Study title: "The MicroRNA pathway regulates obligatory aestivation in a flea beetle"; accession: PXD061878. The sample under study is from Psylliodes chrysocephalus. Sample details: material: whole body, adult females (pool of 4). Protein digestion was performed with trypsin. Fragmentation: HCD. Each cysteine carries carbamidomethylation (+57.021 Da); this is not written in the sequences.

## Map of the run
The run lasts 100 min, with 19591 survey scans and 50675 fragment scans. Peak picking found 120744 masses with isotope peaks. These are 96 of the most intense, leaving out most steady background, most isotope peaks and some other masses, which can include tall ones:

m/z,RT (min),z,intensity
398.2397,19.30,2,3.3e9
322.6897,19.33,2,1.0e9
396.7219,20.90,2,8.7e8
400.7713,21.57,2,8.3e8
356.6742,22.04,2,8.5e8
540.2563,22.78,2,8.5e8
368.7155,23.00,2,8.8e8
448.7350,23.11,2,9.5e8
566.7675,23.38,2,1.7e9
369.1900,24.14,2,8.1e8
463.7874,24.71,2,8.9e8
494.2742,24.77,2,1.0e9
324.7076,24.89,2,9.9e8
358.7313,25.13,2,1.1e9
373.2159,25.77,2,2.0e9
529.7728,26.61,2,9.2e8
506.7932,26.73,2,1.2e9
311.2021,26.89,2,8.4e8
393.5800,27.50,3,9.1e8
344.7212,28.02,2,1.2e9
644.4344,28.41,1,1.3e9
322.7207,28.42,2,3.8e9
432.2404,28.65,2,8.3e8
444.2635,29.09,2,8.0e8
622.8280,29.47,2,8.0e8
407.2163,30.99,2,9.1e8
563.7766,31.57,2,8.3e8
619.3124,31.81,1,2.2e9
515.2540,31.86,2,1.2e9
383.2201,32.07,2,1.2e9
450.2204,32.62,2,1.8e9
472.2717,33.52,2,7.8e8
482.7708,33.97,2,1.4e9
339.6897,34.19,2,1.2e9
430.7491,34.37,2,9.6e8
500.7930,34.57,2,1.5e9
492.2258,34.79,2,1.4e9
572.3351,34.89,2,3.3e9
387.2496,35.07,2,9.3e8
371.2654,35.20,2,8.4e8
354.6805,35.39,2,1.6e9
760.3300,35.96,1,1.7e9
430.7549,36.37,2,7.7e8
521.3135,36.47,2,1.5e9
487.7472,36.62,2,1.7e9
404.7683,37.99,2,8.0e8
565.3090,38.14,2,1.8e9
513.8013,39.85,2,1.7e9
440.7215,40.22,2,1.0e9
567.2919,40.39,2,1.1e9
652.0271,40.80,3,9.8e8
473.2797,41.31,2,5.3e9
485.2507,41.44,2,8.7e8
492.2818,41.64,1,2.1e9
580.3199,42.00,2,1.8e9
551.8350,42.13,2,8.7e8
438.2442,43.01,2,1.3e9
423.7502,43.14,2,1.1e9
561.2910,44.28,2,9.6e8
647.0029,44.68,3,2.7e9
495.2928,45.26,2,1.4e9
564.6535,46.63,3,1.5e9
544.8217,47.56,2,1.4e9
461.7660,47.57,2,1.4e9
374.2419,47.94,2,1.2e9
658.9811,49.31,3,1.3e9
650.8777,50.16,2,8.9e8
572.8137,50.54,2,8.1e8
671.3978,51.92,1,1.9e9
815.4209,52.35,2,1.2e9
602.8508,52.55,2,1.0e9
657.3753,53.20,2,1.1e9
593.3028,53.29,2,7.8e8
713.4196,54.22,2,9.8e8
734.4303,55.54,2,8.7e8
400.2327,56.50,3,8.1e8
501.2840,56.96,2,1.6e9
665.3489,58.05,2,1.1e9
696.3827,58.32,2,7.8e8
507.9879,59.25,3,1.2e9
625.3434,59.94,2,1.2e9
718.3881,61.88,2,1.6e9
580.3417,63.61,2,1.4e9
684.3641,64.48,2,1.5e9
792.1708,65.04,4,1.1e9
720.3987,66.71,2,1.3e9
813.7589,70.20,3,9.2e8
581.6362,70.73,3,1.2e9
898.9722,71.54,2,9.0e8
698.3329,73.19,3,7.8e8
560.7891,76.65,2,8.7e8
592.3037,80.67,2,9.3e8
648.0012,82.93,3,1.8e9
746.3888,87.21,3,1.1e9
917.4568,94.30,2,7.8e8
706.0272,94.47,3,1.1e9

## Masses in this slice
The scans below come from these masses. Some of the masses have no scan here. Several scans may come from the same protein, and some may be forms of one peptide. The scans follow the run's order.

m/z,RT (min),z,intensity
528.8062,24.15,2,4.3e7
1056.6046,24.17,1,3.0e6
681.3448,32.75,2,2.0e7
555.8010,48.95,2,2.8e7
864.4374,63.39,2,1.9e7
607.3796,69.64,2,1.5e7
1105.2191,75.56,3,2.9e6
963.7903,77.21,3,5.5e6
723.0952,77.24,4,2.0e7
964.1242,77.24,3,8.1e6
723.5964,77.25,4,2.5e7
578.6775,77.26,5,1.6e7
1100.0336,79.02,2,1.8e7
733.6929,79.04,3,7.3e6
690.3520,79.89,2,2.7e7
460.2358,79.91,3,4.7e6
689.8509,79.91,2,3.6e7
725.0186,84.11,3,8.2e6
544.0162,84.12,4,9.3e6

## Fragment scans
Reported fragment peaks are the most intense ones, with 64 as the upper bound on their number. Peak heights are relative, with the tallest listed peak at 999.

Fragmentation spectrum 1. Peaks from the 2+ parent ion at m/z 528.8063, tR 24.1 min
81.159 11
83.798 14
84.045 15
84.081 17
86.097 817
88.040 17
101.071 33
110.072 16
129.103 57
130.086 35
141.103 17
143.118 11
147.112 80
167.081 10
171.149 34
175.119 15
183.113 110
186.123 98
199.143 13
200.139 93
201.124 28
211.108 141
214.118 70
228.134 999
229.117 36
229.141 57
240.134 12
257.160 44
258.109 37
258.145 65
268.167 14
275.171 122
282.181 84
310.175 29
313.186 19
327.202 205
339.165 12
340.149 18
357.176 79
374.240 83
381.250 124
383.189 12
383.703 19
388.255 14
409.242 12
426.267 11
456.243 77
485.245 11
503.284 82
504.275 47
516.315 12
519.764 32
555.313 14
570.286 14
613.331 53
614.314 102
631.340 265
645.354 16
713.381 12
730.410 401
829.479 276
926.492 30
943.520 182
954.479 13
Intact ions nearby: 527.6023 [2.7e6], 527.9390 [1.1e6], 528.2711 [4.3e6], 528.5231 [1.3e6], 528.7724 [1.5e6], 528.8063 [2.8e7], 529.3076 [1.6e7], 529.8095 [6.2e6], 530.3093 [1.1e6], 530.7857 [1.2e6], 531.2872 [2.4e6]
Annotation:
E-18 immonium 84.045
K-17 immonium 84.081
L/I immonium 86.097
Q immonium 101.071
y1-18 129.103
y1-17 130.086
y1 147.112
internal VV-28 171.149
internal NV-28 186.123
internal VV 199.143
a2 200.139
internal EV-28 201.124
b2-17 211.108
internal NV 214.118
b2 228.134
internal EV 229.117
y2-18 257.160
internal QE 258.109
y2-17 258.145
y2 275.171
b3-17 310.175
internal NVV 313.186
b3 327.202
internal VQE-18 339.165
internal VQE 357.176
y3 374.240
b4-17 409.242
b4 426.267
internal VVQE 456.243
y4 503.284
y5-18 613.331
y5-17 614.314
y5 631.340
y6-17 713.381
y6 730.410
y7 829.479
y8-17 926.492
y8 943.520
Suggested sequence: INVVQEVQK
Confidence in the match: confident

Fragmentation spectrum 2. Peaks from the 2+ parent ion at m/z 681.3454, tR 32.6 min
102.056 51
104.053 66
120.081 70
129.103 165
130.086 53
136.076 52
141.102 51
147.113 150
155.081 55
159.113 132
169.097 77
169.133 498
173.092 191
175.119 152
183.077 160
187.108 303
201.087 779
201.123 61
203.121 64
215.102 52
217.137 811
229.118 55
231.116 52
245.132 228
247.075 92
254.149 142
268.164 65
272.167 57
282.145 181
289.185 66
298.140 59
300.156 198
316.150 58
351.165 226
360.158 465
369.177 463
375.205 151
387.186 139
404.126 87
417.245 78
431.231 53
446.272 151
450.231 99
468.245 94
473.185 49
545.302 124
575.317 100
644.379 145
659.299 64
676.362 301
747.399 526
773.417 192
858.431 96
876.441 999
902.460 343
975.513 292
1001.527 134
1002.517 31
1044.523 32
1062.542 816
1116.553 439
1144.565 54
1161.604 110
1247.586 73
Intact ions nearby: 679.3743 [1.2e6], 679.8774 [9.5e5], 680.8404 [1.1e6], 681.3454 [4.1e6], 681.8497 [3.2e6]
Annotation:
E immonium 102.056
M immonium 104.053
y1-18 129.103
y1-17 130.086
y1 147.113
y2-17 201.123
a2 217.137
b2 245.132
y3 289.185
b3 360.158
y4 417.245
internal DVEE 473.185
y5 545.302
y6 644.379
y7 773.417
y8 902.460
y9 1001.527
y10 1116.553
y11 1247.586
Suggested sequence: IMDVEEVQQAAK picked at isotope +1
Confidence in the match: confident

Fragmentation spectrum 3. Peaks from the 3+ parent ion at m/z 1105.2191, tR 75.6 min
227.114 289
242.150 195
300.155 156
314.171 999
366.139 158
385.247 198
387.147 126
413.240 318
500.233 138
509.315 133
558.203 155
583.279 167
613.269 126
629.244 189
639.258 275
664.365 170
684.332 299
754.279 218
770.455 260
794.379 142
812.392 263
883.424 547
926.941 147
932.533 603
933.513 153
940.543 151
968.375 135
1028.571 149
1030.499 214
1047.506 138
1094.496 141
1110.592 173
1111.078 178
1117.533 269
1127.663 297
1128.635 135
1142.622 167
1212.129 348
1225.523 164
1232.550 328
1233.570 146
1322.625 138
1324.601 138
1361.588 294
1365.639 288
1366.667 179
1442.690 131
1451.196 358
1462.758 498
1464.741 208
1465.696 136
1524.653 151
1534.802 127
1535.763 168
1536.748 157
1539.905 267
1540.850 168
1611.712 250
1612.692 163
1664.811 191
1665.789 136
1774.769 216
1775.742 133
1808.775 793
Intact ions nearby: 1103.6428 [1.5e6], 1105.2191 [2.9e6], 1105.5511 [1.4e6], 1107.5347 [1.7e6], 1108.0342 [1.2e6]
Annotation:
y2 227.114
internal LQ 242.150
internal AEV 300.155
b3 314.171
a4 385.247
b4 413.240
y5 583.279
b12(2+) 664.365
y6 684.332
b14(2+) 770.455
y7-18 794.379
y7 812.392
y8 883.424
y9 1030.499
y10 1117.533
y11 1232.550
y21(2+) 1233.570
y12 1361.588
y25-17(2+) 1442.690
y25(2+) 1451.196
y13 1524.653
b27-17(2+) 1535.763
b14 1539.905
y14 1611.712
y15 1774.769
Suggested sequence: IAEVPQPIHLQTLVYSYEDSFAQTNEIHA
Confidence in the match: confident

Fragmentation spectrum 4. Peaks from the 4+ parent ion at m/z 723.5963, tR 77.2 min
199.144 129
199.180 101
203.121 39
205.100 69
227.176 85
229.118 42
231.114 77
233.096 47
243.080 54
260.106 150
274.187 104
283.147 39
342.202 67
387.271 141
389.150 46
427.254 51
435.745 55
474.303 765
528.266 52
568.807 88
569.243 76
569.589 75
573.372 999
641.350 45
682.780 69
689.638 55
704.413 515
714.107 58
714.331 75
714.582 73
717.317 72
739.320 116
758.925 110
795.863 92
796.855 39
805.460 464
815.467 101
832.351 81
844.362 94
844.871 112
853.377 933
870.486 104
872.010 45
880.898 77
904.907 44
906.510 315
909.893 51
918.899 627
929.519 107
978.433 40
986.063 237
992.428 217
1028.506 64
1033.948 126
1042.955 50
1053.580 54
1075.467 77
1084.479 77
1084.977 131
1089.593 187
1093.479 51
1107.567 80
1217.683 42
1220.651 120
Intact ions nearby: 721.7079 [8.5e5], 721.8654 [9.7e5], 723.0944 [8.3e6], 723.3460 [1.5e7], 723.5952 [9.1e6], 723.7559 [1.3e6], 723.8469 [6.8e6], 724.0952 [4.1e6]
Annotation:
internal LL-28 199.180
internal MV-28 203.121
internal TM-28 205.100
internal LL 227.176
internal LD 229.118
internal MV 231.114
internal TM 233.096
b2-17 243.080
b2 260.106
y2 274.187
internal LLD 342.202
y3 387.271
b3 389.150
y4 474.303
y5 573.372
b11(2+) 682.780
y6 704.413
b6 717.317
b12(2+) 739.320
b13(2+) 795.863
y7 805.460
b7 832.351
b14-17(2+) 844.871
b14(2+) 853.377
y8 906.510
b15-18(2+) 909.893
b15(2+) 918.899
b16(2+) 992.428
b17-18(2+) 1033.948
b17(2+) 1042.955
y9 1053.580
b18-18(2+) 1084.479
b18-17(2+) 1084.977
b18(2+) 1093.479
Suggested sequence: MQEEAKDHHEELLDMFTTMVSLVR picked at isotope +2
Confidence in the match: confident

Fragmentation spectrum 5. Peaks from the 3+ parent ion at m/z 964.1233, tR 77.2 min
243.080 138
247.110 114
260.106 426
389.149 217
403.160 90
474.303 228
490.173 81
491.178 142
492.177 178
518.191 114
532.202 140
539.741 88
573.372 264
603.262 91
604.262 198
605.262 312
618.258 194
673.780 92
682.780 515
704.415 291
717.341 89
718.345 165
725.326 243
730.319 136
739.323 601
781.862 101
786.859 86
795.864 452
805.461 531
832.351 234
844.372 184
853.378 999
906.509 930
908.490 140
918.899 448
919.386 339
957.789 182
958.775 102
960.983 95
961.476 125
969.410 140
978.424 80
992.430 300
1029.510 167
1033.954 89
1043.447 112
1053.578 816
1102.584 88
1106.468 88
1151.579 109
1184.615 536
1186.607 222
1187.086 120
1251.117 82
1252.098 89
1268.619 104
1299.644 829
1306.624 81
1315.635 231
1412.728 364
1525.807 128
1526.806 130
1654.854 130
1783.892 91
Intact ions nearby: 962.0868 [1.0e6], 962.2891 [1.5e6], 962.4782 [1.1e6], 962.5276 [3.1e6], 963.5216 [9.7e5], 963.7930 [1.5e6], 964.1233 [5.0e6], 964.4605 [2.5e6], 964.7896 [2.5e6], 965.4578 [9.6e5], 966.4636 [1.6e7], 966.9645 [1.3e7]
Annotation:
b2-17 243.080
b2 260.106
b3 389.149
y4 474.303
b4 518.191
y5 573.372
b10(2+) 618.258
b11-18(2+) 673.780
b11(2+) 682.780
y6 704.415
b12-18(2+) 730.319
b12(2+) 739.323
b13-18(2+) 786.859
b13(2+) 795.864
y7 805.461
b7 832.351
b14-18(2+) 844.372
b14(2+) 853.378
y8 906.509
b15(2+) 918.899
precursor-18(3+) 957.789
y16(2+) 960.983
b8 969.410
b16(2+) 992.430
y17(2+) 1029.510
b17-18(2+) 1033.954
y9 1053.578
b9 1106.468
y10 1184.615
y21(2+) 1251.117
y11 1299.644
y22-18(2+) 1306.624
y22(2+) 1315.635
y12 1412.728
y13 1525.807
y13+i 1526.806
y14 1654.854
y15 1783.892
Suggested sequence: MQEEAKDHHEELLDMFTTMVSLVR picked at isotope +1
Confidence in the match: confident

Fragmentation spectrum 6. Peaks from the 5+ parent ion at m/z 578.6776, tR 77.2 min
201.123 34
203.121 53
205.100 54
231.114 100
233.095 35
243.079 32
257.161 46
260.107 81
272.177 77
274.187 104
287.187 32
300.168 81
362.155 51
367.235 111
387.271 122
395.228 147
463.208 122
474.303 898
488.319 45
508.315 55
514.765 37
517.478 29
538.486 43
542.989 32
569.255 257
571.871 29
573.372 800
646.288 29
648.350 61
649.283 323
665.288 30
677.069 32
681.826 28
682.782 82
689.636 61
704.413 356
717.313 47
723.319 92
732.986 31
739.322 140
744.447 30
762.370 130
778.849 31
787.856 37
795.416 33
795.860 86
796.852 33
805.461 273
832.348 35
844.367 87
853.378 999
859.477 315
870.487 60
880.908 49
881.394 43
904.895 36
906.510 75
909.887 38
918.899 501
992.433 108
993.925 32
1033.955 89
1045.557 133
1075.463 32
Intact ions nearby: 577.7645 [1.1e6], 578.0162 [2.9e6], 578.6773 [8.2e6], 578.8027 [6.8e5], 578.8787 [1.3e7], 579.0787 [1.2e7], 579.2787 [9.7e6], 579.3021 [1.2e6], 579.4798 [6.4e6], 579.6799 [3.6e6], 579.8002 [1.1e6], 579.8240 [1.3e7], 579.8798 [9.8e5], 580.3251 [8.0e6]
Annotation:
internal SL 201.123
internal TM-28 205.100
internal TM 233.095
b2-17 243.079
y2-17 257.161
b2 260.107
y2 274.187
y5(2+) 287.187
y3 387.271
y4 474.303
b14(3+) 569.255
y5 573.372
b11(2+) 682.782
y6 704.413
b12(2+) 739.322
b13(2+) 795.860
y7 805.461
b7 832.348
b14-18(2+) 844.367
b14(2+) 853.378
y8 906.510
b15-18(2+) 909.887
b15(2+) 918.899
b16(2+) 992.433
b17-18(2+) 1033.955
Suggested sequence: MQEEAKDHHEELLDMFTTMVSLVR
Confidence in the match: confident

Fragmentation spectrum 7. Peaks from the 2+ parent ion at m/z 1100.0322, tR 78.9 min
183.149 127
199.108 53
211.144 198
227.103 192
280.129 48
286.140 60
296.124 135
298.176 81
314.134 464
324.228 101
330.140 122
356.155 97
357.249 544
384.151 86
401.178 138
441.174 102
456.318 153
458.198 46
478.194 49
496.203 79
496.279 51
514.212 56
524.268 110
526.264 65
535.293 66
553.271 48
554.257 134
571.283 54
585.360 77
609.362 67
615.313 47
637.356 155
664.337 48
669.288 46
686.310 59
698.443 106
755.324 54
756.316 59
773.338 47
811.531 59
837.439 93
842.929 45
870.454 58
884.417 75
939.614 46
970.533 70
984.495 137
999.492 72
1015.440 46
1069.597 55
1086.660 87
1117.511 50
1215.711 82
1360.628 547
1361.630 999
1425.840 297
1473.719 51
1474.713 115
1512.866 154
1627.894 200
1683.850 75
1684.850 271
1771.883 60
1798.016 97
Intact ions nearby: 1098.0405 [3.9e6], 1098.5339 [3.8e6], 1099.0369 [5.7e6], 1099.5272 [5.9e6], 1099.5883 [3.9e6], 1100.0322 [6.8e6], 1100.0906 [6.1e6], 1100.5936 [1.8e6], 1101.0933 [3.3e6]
Annotation:
b3-18 280.129
b5-18 496.203
b5 514.212
y5 535.293
y6 664.337
b8 837.439
y8 884.417
y9 1015.440
y12 1360.628
y12+i 1361.630
y13 1473.719
y13+i 1474.713
y15 1683.850
y15+i 1684.850
Suggested sequence: EAPESPLLPFTMGYEGMSIK picked at isotope +2
Confidence in the match: fairly confident

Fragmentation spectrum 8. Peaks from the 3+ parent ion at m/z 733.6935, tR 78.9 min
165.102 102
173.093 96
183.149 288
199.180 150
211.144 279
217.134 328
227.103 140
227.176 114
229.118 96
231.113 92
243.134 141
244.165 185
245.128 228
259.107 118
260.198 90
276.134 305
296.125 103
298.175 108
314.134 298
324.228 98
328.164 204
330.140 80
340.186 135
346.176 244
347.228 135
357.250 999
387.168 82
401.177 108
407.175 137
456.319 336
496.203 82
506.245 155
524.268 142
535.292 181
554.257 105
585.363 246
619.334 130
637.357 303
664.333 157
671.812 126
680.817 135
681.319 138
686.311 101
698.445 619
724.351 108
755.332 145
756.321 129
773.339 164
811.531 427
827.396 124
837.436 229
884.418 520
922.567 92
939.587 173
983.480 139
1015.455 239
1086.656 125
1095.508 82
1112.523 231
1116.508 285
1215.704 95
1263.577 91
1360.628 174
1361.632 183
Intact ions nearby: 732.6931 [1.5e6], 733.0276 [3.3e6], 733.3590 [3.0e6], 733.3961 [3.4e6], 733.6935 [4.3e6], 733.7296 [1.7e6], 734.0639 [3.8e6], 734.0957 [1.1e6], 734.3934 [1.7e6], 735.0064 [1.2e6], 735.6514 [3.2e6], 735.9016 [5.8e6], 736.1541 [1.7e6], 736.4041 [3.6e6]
Annotation:
a2 173.093
y2 260.198
internal PES-18 296.125
internal SPL 298.175
internal PES 314.134
internal PLL 324.228
internal PFT-18 328.164
internal PFT 346.176
y3 347.228
b5-18 496.203
internal PESPL 524.268
y5 535.292
internal PESPLL 637.357
y6 664.333
y12-18(2+) 671.812
y12(2+) 680.817
y12(2+)+i 681.319
b7 724.351
y7 827.396
b8 837.436
y8 884.418
y9 1015.455
y10 1116.508
y11 1263.577
y12 1360.628
y12+i 1361.632
Suggested sequence: EAPESPLLPFTMGYEGMSIK picked at isotope +2
Confidence in the match: confident

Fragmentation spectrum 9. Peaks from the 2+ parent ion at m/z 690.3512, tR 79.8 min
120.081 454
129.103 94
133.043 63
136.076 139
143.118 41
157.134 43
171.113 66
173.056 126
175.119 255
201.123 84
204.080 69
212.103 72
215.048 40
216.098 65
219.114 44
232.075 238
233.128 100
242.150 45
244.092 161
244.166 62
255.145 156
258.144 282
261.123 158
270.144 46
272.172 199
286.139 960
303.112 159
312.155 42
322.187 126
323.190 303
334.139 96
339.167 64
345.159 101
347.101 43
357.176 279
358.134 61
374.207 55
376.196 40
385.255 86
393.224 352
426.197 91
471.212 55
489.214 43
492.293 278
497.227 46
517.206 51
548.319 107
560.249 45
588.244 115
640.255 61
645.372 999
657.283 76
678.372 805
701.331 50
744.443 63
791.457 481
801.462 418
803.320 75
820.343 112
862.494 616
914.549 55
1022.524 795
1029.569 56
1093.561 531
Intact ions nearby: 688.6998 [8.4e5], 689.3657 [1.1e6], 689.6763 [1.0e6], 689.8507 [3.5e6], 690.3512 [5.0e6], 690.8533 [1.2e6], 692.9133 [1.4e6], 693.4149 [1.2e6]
Annotation:
F immonium 120.081
C(cam) immonium 133.043
internal GL-28 143.118
internal GL 171.113
b2 173.056
y1 175.119
internal AC-28 204.080
internal AF 219.114
internal AC 232.075
internal GLA 242.150
a3 258.144
b3 286.139
internal ACA 303.112
y2 322.187
b4-18 339.167
internal LAC 345.159
b4 357.176
y3-17 376.196
y3 393.224
a5 489.214
y4 492.293
b5 517.206
a6 560.249
b6 588.244
y5 678.372
b7 701.331
y6 791.457
y7 862.494
y8 1022.524
y9 1093.561
Suggested sequence: DGLACAIWVAFR picked at isotope +1
Confidence in the match: confident

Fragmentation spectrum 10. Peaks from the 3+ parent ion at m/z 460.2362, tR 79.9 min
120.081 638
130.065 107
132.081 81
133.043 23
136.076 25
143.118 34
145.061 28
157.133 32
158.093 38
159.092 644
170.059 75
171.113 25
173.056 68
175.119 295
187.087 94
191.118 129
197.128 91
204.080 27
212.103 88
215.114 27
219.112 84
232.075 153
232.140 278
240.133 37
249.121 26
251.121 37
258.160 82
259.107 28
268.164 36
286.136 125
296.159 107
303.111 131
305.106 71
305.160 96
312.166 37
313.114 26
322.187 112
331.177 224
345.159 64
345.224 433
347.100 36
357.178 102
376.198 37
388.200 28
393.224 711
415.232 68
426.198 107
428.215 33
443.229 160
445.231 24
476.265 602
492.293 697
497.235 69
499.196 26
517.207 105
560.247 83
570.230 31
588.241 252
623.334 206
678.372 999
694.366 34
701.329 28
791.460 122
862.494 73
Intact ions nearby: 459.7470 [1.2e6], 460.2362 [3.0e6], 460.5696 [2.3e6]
Annotation:
F immonium 120.081
C(cam) immonium 133.043
internal GL-28 143.118
a2 145.061
y1-17 158.093
W immonium 159.092
internal GL 171.113
b2 173.056
y1 175.119
internal AF-28 191.118
internal AC-28 204.080
internal AF 219.112
internal AC 232.075
b3 286.136
internal ACA 303.111
y2-17 305.160
y2 322.187
y5-17(2+) 331.177
internal LAC 345.159
b4 357.178
y3-17 376.198
y3 393.224
y4 492.293
b5-18 499.196
b5 517.207
a6 560.247
b6-18 570.230
b6 588.241
y5 678.372
b7 701.329
y6 791.460
y7 862.494
Suggested sequence: DGLACAIWVAFR
Confidence in the match: confident

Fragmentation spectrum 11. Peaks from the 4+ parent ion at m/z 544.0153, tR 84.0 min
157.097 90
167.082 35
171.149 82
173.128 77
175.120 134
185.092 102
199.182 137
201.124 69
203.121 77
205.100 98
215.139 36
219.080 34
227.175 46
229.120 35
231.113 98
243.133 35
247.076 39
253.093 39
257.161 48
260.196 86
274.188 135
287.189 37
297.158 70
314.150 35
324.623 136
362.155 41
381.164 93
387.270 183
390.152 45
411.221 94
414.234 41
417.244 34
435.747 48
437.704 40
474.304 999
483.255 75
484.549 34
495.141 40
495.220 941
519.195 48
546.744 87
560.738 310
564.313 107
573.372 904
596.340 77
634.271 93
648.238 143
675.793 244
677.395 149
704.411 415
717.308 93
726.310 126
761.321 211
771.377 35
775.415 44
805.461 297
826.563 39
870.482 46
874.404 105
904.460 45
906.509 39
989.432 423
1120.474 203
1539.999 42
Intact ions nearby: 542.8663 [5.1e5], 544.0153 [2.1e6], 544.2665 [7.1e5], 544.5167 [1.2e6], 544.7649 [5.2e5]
Against scan 6, this peptide measures about 716.32 Da lighter. Shared peaks include scan 6's y2, y3, y4, y5, y5(2+), y6, y7 and y8. Moved by the same mass, divided by the ion's charge: scan 6's b11(2+) to 324.623 (b5(2+) here), b12(2+) to 381.164 (b6(2+) here), b13(2+) to 437.704 (b7(2+) here), b14(2+) to 495.220 (b8(2+) here), b15(2+) to 560.738 (b9(2+) here).
Annotation:
internal SL-28 173.128
y1 175.120
internal LL-28 199.182
internal SL 201.124
internal EL-28 215.139
internal DM-28 219.080
internal LL 227.175
internal LD 229.120
internal EL 243.133
internal DM 247.076
b2 253.093
y2-17 257.161
y2 274.188
y5(2+) 287.189
b5(2+) 324.623
a3 362.155
b6(2+) 381.164
y3 387.270
b3 390.152
b7(2+) 437.704
y4 474.304
b8(2+) 495.220
b4 519.195
b9(2+) 560.738
y5 573.372
b10(2+) 634.271
b5 648.238
b11-18(2+) 675.793
y6 704.411
b12-18(2+) 726.310
b6 761.321
y7 805.461
b7 874.404
y8 906.509
b8 989.432
b9 1120.474
Suggested sequence: DHHEELLDMFTTMVSLVR
Confidence in the match: confident

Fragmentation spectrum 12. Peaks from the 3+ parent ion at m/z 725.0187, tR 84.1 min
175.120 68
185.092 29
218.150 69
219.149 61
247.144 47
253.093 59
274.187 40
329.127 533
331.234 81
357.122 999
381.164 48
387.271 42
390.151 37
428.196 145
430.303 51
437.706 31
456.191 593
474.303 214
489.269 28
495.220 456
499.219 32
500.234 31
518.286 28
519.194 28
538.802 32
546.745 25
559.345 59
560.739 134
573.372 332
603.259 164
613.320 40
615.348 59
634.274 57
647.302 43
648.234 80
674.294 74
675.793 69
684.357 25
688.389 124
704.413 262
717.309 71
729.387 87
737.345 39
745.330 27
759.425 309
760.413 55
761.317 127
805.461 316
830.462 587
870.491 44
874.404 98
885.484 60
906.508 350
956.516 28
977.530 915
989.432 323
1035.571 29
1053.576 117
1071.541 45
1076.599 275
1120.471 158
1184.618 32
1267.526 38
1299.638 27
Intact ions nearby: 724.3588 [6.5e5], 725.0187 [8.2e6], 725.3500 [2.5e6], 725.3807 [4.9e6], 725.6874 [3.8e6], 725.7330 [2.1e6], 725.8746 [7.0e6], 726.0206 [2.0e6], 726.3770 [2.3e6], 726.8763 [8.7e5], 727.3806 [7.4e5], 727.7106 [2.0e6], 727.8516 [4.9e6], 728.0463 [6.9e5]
The same neutral mass as scan 11, at another charge and at about the same time. The peaks in common include that scan's y1, y2, y3, y4, y5, y6, y7 and y8.
Annotation:
y1 175.120
b2 253.093
y2 274.187
b6(2+) 381.164
y3 387.271
b3 390.151
b7(2+) 437.706
y4 474.303
b8(2+) 495.220
y9-18(2+) 518.286
b4 519.194
b9(2+) 560.739
y5 573.372
b10(2+) 634.274
b5 648.234
b11-18(2+) 675.793
y6 704.413
b6 761.317
y7 805.461
b7 874.404
y8 906.508
b8 989.432
y9-18 1035.571
y9 1053.576
b9 1120.471
y10 1184.618
y11 1299.638
Suggested sequence: DHHEELLDMFTTMVSLVR
Confidence in the match: confident

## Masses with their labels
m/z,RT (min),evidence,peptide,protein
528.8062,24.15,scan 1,INVVQEVQK,Vitellogenin (A0A9P0GB72)
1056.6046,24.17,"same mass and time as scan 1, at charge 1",INVVQEVQK,Vitellogenin (A0A9P0GB72)
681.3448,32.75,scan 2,IMDVEEVQQAAK picked at isotope +1,Vitellogenin (A0A9P0GB72)
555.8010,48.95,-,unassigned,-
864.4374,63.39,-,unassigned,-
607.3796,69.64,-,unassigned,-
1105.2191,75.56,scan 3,IAEVPQPIHLQTLVYSYEDSFAQTNEIHA,Vitellogenin (A0A9P0GB72)
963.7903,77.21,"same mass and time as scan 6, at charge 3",MQEEAKDHHEELLDMFTTMVSLVR,Vitellogenin (A0A9P0GB72)
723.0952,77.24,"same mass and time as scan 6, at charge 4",MQEEAKDHHEELLDMFTTMVSLVR,Vitellogenin (A0A9P0GB72)
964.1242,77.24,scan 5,MQEEAKDHHEELLDMFTTMVSLVR picked at isotope +1,Vitellogenin (A0A9P0GB72)
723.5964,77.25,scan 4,MQEEAKDHHEELLDMFTTMVSLVR picked at isotope +2,Vitellogenin (A0A9P0GB72)
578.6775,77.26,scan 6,MQEEAKDHHEELLDMFTTMVSLVR,Vitellogenin (A0A9P0GB72)
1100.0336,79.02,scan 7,EAPESPLLPFTMGYEGMSIK picked at isotope +2,Vitellogenin (A0A9P0GB72)
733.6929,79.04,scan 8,EAPESPLLPFTMGYEGMSIK picked at isotope +2,Vitellogenin (A0A9P0GB72)
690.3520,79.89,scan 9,DGLACAIWVAFR picked at isotope +1,Vitellogenin (A0A9P0GB72)
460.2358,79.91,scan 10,DGLACAIWVAFR,Vitellogenin (A0A9P0GB72)
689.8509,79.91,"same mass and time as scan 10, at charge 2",DGLACAIWVAFR,Vitellogenin (A0A9P0GB72)
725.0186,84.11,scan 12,DHHEELLDMFTTMVSLVR,Vitellogenin (A0A9P0GB72)
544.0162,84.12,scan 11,DHHEELLDMFTTMVSLVR,Vitellogenin (A0A9P0GB72)

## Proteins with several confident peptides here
- Scans 1, 2, 3, 4, 5, 6, 7, 8, 9, 10, 11 and 12: 7 peptides of Vitellogenin (PSYICH_LOCUS4678, A0A9P0GB72). These scans cover residues 310-338, 395-414, 417-425, 434-469 and 477-488 of its 1793 residues.